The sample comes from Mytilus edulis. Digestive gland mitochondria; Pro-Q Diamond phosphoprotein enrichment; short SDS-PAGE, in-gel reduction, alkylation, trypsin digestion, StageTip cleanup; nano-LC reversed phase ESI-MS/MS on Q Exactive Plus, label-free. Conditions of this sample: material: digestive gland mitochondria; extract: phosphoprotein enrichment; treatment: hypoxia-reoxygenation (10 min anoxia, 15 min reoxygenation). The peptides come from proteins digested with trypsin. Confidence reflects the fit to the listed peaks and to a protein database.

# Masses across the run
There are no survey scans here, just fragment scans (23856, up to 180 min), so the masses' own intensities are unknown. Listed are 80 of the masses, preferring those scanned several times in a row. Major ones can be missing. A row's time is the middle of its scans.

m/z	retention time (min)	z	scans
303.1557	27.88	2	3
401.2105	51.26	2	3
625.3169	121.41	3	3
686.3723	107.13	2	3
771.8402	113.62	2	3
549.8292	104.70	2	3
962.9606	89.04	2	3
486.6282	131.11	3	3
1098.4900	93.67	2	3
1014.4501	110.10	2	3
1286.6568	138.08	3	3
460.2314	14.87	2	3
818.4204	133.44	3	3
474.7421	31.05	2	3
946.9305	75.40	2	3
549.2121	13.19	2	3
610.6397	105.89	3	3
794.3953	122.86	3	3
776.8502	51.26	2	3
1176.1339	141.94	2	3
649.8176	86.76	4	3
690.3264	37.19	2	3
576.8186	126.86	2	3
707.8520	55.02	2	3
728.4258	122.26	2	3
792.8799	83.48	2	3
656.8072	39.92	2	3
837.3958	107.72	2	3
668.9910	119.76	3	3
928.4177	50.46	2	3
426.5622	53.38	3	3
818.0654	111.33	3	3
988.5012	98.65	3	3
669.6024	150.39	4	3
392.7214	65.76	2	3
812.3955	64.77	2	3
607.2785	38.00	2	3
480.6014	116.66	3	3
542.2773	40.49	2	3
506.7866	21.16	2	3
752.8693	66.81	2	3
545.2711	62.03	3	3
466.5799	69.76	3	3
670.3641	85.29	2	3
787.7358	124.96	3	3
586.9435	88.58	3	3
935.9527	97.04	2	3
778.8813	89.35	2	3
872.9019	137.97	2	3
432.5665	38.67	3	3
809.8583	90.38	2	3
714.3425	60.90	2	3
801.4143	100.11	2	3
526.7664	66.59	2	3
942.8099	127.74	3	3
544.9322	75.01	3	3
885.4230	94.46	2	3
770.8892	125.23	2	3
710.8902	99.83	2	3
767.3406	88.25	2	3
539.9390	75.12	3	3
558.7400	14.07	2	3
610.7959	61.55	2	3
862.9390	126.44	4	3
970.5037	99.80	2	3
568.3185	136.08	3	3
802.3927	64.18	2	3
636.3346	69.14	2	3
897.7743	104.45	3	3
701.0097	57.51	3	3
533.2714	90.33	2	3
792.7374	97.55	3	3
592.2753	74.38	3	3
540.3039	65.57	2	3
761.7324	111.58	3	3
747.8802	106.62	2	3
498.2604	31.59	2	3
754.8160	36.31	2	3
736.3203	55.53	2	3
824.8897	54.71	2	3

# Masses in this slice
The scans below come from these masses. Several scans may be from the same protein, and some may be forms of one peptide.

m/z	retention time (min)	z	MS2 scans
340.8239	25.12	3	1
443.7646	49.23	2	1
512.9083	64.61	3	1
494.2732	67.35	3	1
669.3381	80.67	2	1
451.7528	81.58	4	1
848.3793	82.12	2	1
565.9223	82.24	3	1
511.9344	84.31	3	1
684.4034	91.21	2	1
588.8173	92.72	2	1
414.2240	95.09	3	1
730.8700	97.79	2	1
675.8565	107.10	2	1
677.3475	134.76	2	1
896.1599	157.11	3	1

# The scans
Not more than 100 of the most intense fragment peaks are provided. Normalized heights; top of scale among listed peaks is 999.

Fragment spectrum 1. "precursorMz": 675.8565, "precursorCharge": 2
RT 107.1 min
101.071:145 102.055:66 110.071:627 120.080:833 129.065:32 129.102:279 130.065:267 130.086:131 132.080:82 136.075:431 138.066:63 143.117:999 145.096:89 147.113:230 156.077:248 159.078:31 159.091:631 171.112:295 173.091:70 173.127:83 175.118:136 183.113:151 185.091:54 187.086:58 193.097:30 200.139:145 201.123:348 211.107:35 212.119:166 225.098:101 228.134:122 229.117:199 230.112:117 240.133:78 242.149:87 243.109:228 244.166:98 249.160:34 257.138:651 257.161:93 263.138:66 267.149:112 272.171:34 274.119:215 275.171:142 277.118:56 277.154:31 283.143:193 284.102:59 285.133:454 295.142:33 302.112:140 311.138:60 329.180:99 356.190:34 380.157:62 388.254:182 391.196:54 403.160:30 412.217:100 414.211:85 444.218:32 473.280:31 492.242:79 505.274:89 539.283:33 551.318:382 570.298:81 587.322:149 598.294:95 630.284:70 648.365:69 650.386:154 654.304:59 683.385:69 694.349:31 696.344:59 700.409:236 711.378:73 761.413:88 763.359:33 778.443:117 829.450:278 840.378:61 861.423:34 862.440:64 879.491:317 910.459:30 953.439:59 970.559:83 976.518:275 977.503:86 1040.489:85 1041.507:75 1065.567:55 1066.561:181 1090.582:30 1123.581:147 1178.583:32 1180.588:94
Matched peaks: 147.113: y1; 275.171: y2; 388.254: y3; 551.318: y4; 650.386: y5; 778.443: y6; 879.491: y7; 1065.567: y8; 1180.588: y9; 171.112: b2; 129.102: y1-H2O; 130.086: y1-NH3; 257.161: y2-H2O; 761.413: y6-NH3; 143.117: a2; 329.180: int. TQV; 391.196: int. QVY; 403.160: int. DWT; 492.242: int. TQVY; 101.071: imm(Q); 136.075: imm(Y); 159.091: imm(W)
Peptide call: GIDWTQVYLQK
Probability correct: 99%

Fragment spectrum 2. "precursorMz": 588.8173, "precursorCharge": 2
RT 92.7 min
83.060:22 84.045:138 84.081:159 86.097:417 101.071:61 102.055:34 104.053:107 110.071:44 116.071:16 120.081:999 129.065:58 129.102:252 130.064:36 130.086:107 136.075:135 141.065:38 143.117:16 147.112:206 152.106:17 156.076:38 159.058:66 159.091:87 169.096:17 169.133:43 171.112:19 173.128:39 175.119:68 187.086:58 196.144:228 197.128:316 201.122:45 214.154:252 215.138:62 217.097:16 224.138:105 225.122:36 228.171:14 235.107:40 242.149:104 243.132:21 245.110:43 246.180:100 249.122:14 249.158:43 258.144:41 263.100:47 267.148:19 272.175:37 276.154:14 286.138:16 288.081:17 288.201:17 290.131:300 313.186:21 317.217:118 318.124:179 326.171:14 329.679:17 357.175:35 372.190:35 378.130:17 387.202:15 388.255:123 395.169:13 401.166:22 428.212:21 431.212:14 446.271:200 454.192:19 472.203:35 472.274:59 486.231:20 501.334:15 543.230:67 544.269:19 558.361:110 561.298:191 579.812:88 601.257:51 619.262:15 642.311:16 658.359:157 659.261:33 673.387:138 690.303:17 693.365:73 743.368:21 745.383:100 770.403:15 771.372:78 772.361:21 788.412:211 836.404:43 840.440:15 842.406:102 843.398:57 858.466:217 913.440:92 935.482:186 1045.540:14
Matched peaks: 147.112: y1; 246.180: y2; 317.217: y3; 388.255: y4; 501.334: y5; 558.361: y6; 673.387: y7; 788.412: y8; 935.482: y9; 242.149: b2; 619.262: b5; 129.102: y1-H2O; 130.086: y1-NH3; 228.171: y2-H2O; 770.403: y8-H2O; 224.138: b2-H2O; 225.122: b2-NH3; 372.190: b3-NH3; 486.231: b4-H2O; 601.257: b5-H2O; 659.261: b6-NH3; 771.372: b7-H2O; 842.406: b8-H2O; 913.440: b9-H2O; 101.071: a1; 214.154: a2; 579.812: prec-H2O++; 143.117: int. GL-CO; 171.112: int. GL; 235.107: int. FD-CO; 263.100: int. FD; 286.138: int. DGL; 288.081: int. DDG; 313.186: int. GLAA; 357.175: int. DGLA; 378.130: int. FDD; 401.166: int. DDGL; 84.045: imm(Q-NH3); 84.081: imm(K-NH3); 86.097: imm(L/I); 120.081: imm(F)
Peptide call: QLFDDGLAAVK
Probability correct: 99%

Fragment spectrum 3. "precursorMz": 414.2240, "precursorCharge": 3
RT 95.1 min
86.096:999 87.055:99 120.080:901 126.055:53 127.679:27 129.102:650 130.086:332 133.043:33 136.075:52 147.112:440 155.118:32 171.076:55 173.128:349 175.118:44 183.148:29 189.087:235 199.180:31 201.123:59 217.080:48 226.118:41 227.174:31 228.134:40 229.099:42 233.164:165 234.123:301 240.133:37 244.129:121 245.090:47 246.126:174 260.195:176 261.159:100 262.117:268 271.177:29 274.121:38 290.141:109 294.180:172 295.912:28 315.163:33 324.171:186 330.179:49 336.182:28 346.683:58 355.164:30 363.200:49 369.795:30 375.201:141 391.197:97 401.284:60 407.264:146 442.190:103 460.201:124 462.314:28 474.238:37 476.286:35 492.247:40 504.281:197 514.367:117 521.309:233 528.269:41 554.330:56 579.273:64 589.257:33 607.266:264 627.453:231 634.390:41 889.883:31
Matched peaks: 147.112: y1; 260.195: y2; 407.264: y3; 521.309: y4; 261.159: y4++; 634.390: y5; 217.080: b2; 460.201: b4; 607.266: b5; 129.102: y1-H2O; 130.086: y1-NH3; 504.281: y4-NH3; 442.190: b4-H2O; 589.257: b5-H2O; 189.087: a2; 579.273: a5; 228.134: int. LN; 234.123: int. NF-CO; 244.129: int. KD; 262.117: int. NF; 375.201: int. FLN; 391.197: int. KDF; 86.096: imm(L/I); 87.055: imm(N); 120.080: imm(F)
Peptide call: SEKDFLNFIK
Probability correct: 99%

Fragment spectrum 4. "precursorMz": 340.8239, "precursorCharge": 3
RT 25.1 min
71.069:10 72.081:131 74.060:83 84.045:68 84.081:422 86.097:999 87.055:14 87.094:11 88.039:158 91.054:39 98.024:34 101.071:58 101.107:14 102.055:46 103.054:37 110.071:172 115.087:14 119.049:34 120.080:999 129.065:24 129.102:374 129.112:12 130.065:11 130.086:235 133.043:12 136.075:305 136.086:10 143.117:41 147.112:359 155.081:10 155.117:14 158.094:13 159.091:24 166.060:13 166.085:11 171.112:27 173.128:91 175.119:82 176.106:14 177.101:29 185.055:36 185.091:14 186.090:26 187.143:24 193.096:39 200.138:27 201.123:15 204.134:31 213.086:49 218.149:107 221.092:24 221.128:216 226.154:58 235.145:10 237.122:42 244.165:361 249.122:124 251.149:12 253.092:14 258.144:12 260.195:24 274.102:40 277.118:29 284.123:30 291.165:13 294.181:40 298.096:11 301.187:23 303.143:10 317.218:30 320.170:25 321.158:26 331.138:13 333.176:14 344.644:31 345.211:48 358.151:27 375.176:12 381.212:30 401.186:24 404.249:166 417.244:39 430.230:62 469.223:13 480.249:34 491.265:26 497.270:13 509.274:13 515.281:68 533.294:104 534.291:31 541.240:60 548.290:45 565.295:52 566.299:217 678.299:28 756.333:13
Matched peaks: -
Peptide call: not identified

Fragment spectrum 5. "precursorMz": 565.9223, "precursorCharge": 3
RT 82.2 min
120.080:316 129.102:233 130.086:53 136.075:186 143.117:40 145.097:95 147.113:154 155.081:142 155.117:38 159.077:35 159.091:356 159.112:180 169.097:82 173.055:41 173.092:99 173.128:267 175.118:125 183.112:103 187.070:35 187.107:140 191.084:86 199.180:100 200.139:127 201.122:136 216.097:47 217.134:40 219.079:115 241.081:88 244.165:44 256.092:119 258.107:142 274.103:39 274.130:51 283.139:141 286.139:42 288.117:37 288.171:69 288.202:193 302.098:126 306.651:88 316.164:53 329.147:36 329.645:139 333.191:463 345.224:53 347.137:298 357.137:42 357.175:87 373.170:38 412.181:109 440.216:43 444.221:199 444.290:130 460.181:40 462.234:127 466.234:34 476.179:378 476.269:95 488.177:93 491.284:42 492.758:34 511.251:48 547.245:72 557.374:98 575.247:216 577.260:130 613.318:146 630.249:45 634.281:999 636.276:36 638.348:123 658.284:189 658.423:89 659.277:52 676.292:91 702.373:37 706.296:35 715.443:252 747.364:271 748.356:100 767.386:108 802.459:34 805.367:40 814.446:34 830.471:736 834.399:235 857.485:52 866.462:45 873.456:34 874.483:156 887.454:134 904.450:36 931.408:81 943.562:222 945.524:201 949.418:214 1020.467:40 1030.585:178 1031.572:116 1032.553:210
Matched peaks: 147.113: y1; 333.191: y2; 462.234: y3; 577.260: y4; 634.281: y5; 747.364: y6; 834.399: y7; 949.418: y8; 1020.467: y9; 219.079: b2; 347.137: b3; 476.179: b4; 575.247: b5; 676.292: b6; 129.102: y1-H2O; 130.086: y1-NH3; 316.164: y2-NH3; 444.221: y3-H2O; 931.408: y8-H2O; 155.081: b2-CH4SO; 283.139: b3-CH4SO; 412.181: b4-CH4SO; 511.251: b5-CH4SO; 658.284: b6-H2O; 191.084: a2; 256.092: int. ADS-H2O; 274.103: int. ADS; 286.139: int. LGD; 288.117: int. TAD; 302.098: int. GDE; 357.175: int. QEV; 373.170: int. DSLG; 488.177: int. GDEW; 159.091: imm(W)
Peptide call: M[Oxidation]AQEVTADSLGDEWK
Probability correct: 99%

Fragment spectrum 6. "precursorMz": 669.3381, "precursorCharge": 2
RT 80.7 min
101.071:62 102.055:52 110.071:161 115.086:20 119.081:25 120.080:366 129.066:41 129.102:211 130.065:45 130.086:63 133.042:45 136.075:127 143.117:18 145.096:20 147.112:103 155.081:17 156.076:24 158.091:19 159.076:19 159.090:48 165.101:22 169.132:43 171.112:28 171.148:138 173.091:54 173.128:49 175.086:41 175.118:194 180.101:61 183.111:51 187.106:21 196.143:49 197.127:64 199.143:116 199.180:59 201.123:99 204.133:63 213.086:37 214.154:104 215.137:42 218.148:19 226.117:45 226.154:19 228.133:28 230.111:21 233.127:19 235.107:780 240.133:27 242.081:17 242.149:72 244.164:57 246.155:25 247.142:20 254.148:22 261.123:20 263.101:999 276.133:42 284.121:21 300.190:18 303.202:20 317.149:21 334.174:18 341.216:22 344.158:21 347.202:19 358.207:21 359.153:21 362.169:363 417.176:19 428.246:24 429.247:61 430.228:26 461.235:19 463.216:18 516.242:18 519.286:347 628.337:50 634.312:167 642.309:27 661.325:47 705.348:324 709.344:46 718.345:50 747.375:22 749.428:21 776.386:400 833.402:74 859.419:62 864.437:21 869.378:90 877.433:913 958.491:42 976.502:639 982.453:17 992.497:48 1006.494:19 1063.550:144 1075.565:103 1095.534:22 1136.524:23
Matched peaks: 175.118: y1; 246.155: y2; 347.202: y3; 519.286: y5; 634.312: y6; 705.348: y7; 776.386: y8; 877.433: y9; 976.502: y10; 1075.565: y11; 263.101: b2; 362.169: b3; 461.235: b4; 158.091: y1-NH3; 859.419: y9-H2O; 958.491: y10-H2O; 344.158: b3-H2O; 235.107: a2; 334.174: a3; 145.096: int. TA-CO; 155.081: int. TA-H2O; 171.148: int. VV-CO; 173.091: int. TA; 173.128: int. VT-CO; 183.111: int. VT-H2O; 199.143: int. VV; 201.123: int. VT; 247.142: int. FV; 300.190: int. VVT; 359.153: int. TAAD; 120.080: imm(F)
Peptide call: DFVVTAADTATAR
Probability correct: 99%

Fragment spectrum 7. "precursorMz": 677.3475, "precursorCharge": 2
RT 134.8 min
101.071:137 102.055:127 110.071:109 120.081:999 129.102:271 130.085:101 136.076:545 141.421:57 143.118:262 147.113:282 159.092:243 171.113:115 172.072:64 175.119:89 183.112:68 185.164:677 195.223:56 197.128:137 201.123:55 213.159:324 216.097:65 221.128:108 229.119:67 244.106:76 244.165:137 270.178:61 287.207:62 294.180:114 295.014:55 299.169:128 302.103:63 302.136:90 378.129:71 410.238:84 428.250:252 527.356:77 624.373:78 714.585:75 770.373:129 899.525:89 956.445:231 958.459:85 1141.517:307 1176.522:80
Matched peaks: 147.113: y1; 294.180: y2; 770.373: y6; 956.445: y7; 1141.517: y9; 213.159: b2; 270.178: b3; 129.102: y1-H2O; 130.085: y1-NH3; 185.164: a2; 143.118: int. LG-CO; 171.113: int. LG; 299.169: int. LGQ; 378.129: int. FDD; 101.071: imm(Q); 120.081: imm(F); 159.092: imm(W)
Peptide call: VLGQWFDDVFK
Probability correct: 99%

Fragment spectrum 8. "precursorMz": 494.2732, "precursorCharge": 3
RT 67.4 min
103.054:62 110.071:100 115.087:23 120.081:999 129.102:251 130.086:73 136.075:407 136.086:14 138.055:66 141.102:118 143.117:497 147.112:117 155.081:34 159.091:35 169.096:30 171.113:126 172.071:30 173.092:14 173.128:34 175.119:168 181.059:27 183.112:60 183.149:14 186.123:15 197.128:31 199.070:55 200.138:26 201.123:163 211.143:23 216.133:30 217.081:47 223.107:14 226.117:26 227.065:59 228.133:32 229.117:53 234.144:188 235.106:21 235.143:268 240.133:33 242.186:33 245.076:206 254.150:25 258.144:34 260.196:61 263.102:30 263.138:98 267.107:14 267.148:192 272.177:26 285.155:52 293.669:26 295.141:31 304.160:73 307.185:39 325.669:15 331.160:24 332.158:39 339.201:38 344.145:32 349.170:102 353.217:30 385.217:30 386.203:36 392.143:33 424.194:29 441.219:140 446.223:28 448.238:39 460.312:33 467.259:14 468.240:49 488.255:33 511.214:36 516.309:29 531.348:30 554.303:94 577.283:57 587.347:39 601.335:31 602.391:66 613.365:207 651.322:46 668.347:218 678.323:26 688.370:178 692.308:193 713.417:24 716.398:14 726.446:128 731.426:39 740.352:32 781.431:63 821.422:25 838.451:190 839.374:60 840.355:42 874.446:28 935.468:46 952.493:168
Matched peaks: 147.112: y1; 260.196: y2; 460.312: y4; 531.348: y5; 731.426: y7; 678.323: b6; 129.102: y1-H2O; 130.086: y1-NH3; 242.186: y2-H2O; 713.417: y7-H2O; 155.081: b2-CH4SO; 488.255: prec-NH3+++; 136.075: imm(Y)
Peptide call: AM[Oxidation]KPAYAEAASLLK isolated at M+1
Probability correct: 80%

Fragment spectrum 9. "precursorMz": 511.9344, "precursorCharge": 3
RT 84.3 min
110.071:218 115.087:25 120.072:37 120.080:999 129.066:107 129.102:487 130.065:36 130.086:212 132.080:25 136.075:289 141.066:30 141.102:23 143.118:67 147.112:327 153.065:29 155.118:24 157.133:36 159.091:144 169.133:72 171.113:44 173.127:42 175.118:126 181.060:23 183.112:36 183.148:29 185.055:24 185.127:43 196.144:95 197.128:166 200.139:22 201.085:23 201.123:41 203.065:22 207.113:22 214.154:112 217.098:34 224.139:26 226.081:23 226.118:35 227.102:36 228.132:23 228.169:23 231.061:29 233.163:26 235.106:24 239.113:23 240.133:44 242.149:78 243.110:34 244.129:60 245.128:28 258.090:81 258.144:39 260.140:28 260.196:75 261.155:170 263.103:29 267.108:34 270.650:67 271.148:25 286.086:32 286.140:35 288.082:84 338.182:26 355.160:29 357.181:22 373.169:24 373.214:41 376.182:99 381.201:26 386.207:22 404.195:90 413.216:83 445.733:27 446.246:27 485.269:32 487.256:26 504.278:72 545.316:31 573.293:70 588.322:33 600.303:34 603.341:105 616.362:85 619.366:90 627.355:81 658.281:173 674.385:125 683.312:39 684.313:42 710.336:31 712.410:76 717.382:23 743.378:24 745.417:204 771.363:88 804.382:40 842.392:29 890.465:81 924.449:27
Relative to scan 2, the neutral mass is about 357.16 Da heavier. The peaks in common include that scan's b2 and y1. Shifted by that mass: scan 2's y2 to 603.341 (y5 here), y3 to 674.385 (y6 here), y4 to 745.417 (y7 here).
Matched peaks: 147.112: y1; 261.155: y2; 376.182: y3; 504.278: y4; 603.341: y5; 674.385: y6; 745.417: y7; 373.214: y7++; 573.293: y11++; 242.149: b2; 129.102: y1-H2O; 130.086: y1-NH3; 244.129: y2-NH3; 487.256: y4-NH3; 224.139: b2-H2O; 658.281: b6-H2O; 771.363: b7-H2O; 842.392: b8-H2O; 214.154: a2; 143.118: int. GL-CO; 157.133: int. LA-CO; 171.113: int. GL; 185.127: int. LA; 203.065: int. DD-CO; 228.169: int. VK; 231.061: int. DD; 235.106: int. FD-CO; 263.103: int. FD; 286.140: int. DGL; 288.082: int. DDG; 120.080: imm(F)
Peptide call: QLFDDGLAAVKDNK
Probability correct: 99%

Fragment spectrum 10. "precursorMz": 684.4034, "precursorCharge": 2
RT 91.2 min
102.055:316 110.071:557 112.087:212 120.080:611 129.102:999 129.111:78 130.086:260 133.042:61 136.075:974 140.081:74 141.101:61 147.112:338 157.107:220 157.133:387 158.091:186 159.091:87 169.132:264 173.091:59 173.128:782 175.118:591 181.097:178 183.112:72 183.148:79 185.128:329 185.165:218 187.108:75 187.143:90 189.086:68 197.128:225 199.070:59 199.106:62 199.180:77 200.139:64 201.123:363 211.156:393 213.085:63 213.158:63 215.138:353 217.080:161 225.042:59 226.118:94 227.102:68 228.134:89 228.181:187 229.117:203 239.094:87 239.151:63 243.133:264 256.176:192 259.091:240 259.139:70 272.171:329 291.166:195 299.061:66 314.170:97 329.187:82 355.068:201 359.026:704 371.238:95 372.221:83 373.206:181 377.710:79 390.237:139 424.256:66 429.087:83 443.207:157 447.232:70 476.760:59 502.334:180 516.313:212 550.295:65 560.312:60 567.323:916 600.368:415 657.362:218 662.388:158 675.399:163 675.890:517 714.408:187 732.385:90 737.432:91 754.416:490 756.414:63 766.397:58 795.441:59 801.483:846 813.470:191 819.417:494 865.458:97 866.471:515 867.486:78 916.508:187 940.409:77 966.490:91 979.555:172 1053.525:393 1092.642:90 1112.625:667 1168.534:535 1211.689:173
Matched peaks: 175.118: y1; 502.334: y4; 801.483: y7; 916.508: y8; 1112.625: y10; 1211.689: y11; 256.176: b2; 567.323: b5; 737.432: b7; 866.471: b8; 979.555: b9; 1092.642: b10; 157.107: y1-H2O; 158.091: y1-NH3; 259.139: y2-NH3; 371.238: y3-H2O; 372.221: y3-NH3; 239.151: b2-NH3; 550.295: b5-NH3; 228.181: a2; 675.399: prec-H2O++; 675.890: prec-NH3++; 102.055: imm(E); 112.087: imm(R-NH3)
Peptide call: RVPVDGLELLTR
Probability correct: 99%

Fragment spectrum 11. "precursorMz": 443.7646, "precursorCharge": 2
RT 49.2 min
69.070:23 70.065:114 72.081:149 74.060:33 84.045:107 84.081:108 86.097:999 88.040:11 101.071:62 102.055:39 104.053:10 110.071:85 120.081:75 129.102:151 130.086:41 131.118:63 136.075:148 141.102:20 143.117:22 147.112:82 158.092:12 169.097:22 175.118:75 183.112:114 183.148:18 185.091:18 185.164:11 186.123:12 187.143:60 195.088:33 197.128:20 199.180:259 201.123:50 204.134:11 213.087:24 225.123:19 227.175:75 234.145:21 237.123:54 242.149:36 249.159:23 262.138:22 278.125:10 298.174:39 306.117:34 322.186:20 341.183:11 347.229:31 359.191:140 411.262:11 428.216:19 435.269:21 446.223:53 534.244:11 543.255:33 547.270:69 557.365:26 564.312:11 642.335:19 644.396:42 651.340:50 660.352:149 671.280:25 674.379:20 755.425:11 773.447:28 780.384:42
Matched peaks: 147.112: y1; 262.138: y2; 359.191: y3; 446.223: y4; 547.270: y5; 660.352: y6; 227.175: b2; 129.102: y1-H2O; 130.086: y1-NH3; 341.183: y3-H2O; 428.216: y4-H2O; 755.425: y7-H2O; 199.180: a2; 185.091: int. SP; 213.087: int. PD; 70.065: imm(P); 74.060: imm(T); 84.081: imm(K-NH3); 86.097: imm(L/I); 88.040: imm(D)
Peptide call: LIITSPDK
Probability correct: 99%

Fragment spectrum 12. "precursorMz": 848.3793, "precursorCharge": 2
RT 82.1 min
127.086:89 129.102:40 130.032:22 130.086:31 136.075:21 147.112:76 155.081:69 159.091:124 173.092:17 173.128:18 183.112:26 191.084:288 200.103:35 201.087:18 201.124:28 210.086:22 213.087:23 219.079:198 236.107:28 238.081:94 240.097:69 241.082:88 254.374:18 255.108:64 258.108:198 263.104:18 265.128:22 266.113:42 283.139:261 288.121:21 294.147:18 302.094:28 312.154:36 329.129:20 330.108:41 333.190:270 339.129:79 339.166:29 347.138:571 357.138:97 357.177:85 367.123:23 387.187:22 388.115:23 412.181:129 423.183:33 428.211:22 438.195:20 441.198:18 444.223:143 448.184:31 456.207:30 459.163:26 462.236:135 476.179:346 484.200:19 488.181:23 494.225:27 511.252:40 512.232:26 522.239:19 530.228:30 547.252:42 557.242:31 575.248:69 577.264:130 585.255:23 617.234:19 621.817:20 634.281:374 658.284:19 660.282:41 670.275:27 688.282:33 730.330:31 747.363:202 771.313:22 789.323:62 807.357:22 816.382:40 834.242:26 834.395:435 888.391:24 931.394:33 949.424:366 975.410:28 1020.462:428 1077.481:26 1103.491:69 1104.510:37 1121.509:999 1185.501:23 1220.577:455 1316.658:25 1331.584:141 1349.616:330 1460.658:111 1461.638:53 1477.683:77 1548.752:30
The same neutral mass as scan 5, at another charge and at about the same time. Shared peaks include that scan's y2, y3, y4, y5, y6, y7, y8 and y9.
Matched peaks: 147.112: y1; 333.190: y2; 462.236: y3; 577.264: y4; 634.281: y5; 747.363: y6; 834.395: y7; 949.424: y8; 1020.462: y9; 1121.509: y10; 1220.577: y11; 1349.616: y12; 1477.683: y13; 219.079: b2; 347.138: b3; 476.179: b4; 575.248: b5; 129.102: y1-H2O; 130.086: y1-NH3; 444.223: y3-H2O; 816.382: y7-H2O; 1103.491: y10-H2O; 1460.658: y13-NH3; 155.081: b2-CH4SO; 283.139: b3-CH4SO; 329.129: b3-H2O; 330.108: b3-NH3; 412.181: b4-CH4SO; 511.252: b5-CH4SO; 557.242: b5-H2O; 658.284: b6-H2O; 191.084: a2; 448.184: a4; 547.252: a5; 173.092: int. TA; 173.128: int. VT-CO; 183.112: int. VT-H2O; 200.103: int. AQ; 201.124: int. VT; 240.097: int. QE-H2O; 258.108: int. QE; 288.121: int. TAD; 339.166: int. QEV-H2O; 357.177: int. QEV; 387.187: int. VTAD; 428.211: int. AQEV; 159.091: imm(W)
Peptide call: M[Oxidation]AQEVTADSLGDEWK
Probability correct: 99%

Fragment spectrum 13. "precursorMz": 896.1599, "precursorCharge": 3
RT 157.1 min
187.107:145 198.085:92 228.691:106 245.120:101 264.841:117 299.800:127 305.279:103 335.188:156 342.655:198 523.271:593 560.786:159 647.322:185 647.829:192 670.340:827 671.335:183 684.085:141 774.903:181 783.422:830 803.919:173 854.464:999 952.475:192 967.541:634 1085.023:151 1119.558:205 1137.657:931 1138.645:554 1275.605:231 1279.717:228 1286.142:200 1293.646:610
Matched peaks: 335.188: y3; 523.271: y5; 670.340: y6; 783.422: y7; 854.464: y8; 967.541: y9; 1137.657: y11; 1279.717: y13; 187.107: b2; 1293.646: b13; 1119.558: b11-H2O
Peptide call: SVGPTFNYLASVGLAAGLLALFSTSTK isolated at M+1
Probability correct: 90%

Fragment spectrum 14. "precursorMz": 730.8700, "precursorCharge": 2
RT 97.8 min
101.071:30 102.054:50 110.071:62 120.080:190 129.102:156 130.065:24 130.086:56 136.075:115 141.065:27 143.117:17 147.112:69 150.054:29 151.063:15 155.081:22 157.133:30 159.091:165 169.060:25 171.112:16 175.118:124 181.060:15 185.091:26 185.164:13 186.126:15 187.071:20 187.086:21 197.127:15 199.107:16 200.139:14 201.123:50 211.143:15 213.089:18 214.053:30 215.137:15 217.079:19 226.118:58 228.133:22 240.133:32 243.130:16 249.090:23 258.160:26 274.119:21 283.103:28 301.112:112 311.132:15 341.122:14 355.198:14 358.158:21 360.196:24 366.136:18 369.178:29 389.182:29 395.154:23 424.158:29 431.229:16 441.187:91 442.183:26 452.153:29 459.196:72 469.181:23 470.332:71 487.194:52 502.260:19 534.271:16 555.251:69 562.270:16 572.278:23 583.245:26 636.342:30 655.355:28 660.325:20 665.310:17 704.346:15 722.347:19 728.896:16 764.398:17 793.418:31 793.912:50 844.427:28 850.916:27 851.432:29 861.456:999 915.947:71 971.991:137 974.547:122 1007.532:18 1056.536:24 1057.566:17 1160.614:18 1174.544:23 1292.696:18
Matched peaks: 175.118: y1; 360.196: y3; 636.342: y5; 764.398: y6; 861.456: y7; 431.229: y7++; 974.547: y8; 1160.614: y9; 187.071: b2; 301.112: b3; 487.194: b4; 844.427: y7-NH3; 169.060: b2-H2O; 283.103: b3-H2O; 469.181: b4-H2O; 583.245: b5-NH3; 102.054: a1; 459.196: a4; 722.347: prec-NH3++; 211.143: int. LP; 226.118: int. PQ; 389.182: int. PQY; 502.260: int. LPQY; 101.071: imm(Q); 136.075: imm(Y); 159.091: imm(W)
Peptide call: EGNWLPQYIANR
Probability correct: 99%

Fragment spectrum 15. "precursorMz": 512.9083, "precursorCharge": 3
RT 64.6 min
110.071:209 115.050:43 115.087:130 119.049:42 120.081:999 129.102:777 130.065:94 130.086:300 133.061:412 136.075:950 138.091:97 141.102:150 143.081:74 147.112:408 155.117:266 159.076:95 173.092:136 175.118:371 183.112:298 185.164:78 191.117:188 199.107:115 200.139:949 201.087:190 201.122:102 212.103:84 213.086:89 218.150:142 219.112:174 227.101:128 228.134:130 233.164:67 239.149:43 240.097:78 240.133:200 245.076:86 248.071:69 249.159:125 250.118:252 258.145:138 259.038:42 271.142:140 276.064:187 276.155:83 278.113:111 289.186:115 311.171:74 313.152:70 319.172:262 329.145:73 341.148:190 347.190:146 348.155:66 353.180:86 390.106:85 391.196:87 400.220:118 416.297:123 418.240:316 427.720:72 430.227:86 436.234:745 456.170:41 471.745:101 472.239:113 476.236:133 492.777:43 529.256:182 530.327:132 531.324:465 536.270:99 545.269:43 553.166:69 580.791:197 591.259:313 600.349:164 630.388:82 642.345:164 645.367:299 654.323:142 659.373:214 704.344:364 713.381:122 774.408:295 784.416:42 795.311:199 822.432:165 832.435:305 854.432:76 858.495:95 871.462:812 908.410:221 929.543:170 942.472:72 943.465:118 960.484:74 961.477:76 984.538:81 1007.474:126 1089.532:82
Matched peaks: 175.118: y1; 416.297: y3; 531.324: y4; 645.367: y5; 774.408: y6; 871.462: y7; 436.234: y7++; 984.538: y8; 492.777: y8++; 276.064: b2; 390.106: b3; 553.166: b4; 200.139: y3-NH3++; 854.432: y7-NH3; 427.720: y7-NH3++; 248.071: a2; 391.196: int. NYL; 456.170: int. PEND; 136.075: imm(Y)
Peptide call: DC[Carbamidomethyl]NYLPENDLKR
Probability correct: 99%
Probable co-eluting peptide: KAEAELAYELQAAK, charge 3, m/z 512.28; its peaks: 147.112: y1; 218.150: y2; 289.186: y3; 400.220: b4; 530.327: y5; 642.345: b6; 659.373: y6; 713.381: b7; 822.432: y7

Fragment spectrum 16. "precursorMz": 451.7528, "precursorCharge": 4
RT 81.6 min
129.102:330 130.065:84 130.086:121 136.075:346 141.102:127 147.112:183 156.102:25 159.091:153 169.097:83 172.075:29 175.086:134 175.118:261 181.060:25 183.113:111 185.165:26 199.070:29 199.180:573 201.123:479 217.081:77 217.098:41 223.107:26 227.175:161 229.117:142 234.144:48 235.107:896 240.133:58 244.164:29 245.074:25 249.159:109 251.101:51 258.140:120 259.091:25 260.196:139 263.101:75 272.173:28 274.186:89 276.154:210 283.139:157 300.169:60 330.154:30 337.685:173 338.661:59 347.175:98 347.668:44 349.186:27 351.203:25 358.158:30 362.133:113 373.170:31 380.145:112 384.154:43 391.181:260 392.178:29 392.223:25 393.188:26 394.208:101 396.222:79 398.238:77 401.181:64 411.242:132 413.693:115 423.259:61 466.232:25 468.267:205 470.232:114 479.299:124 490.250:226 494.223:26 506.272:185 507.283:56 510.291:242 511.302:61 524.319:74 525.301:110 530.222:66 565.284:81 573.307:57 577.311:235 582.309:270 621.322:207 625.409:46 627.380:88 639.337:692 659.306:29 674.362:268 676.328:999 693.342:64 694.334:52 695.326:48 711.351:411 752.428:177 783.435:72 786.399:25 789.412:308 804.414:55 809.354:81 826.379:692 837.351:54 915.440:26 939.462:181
Matched peaks: 175.118: y1; 274.186: y2; 411.242: y3; 468.267: y4; 582.309: y5; 711.351: y6; 826.379: y7; 413.693: y7++; 939.462: y8; 470.232: y8++; 229.117: b2; 525.301: b5; 752.428: b7; 565.284: y5-NH3; 693.342: y6-H2O; 347.175: y6-H2O++; 347.668: y6-NH3++; 809.354: y7-NH3; 201.123: a2; 283.139: int. PAN; 358.158: int. LDE; 396.222: int. PANI
Peptide call: DLKPANILLDENGHVR
Probability correct: 90%

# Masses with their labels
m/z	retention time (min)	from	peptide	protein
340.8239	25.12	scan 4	unlabelled	-
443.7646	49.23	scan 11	LIITSPDK	G protein-coupled receptor kinase (A0A8S3R882)
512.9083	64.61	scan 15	DC[Carbamidomethyl]NYLPENDLKR	Serine/threonine-protein phosphatase (A0A8S3SQM5)
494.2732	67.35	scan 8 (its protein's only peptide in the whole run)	AM[Oxidation]KPAYAEAASLLK isolated at M+1 (uncertain)	PDIA5 (A0A8S3VMF0), if the peptide is right (rests on one peptide)
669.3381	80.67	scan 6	DFVVTAADTATAR	Proteasome subunit beta (A0A8S3UC60)
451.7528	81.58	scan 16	DLKPANILLDENGHVR	G protein-coupled receptor kinase (A0A8S3R882)
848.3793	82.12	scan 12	M[Oxidation]AQEVTADSLGDEWK	40S ribosomal protein S6 (A0A8S3QFE6)
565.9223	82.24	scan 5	M[Oxidation]AQEVTADSLGDEWK	40S ribosomal protein S6 (A0A8S3QFE6)
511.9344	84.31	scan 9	QLFDDGLAAVKDNK	TTI1 (A0A8S3TGY0)
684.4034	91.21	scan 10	RVPVDGLELLTR	Glyoxylate reductase/hydroxypyruvate reductase (A0A8S3QIS5)
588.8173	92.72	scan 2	QLFDDGLAAVK	TTI1 (A0A8S3TGY0)
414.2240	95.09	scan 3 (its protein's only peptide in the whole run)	SEKDFLNFIK	PDIA5 (A0A8S3VMF0) (rests on one peptide)
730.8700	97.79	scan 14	EGNWLPQYIANR	Glycogen debranching enzyme (A0A8S3R488)
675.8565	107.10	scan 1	GIDWTQVYLQK	G protein-coupled receptor kinase (A0A8S3R882)
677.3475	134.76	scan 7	VLGQWFDDVFK	Glycogen debranching enzyme (A0A8S3R488)
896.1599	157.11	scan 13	SVGPTFNYLASVGLAAGLLALFSTSTK isolated at M+1	Translocon-associated protein subunit gamma (A0A8S3Q549)

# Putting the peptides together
- Scans 1, 11 and 16: 3 peptides of G protein-coupled receptor kinase (MEDL_19273, A0A8S3R882). These scans cover residues 44-59, 182-192 and 367-374 of its 430 residues.
- Scans 2 and 9: 2 peptides of TTI1 (MEDL_42402, A0A8S3TGY0). These scans cover residues 1038-1051 of its 1146 residues.
- Scans 7 and 14: 2 peptides of Glycogen debranching enzyme (MEDL_17032, A0A8S3R488). These scans cover residues 895-906 and 915-925 of its 1491 residues.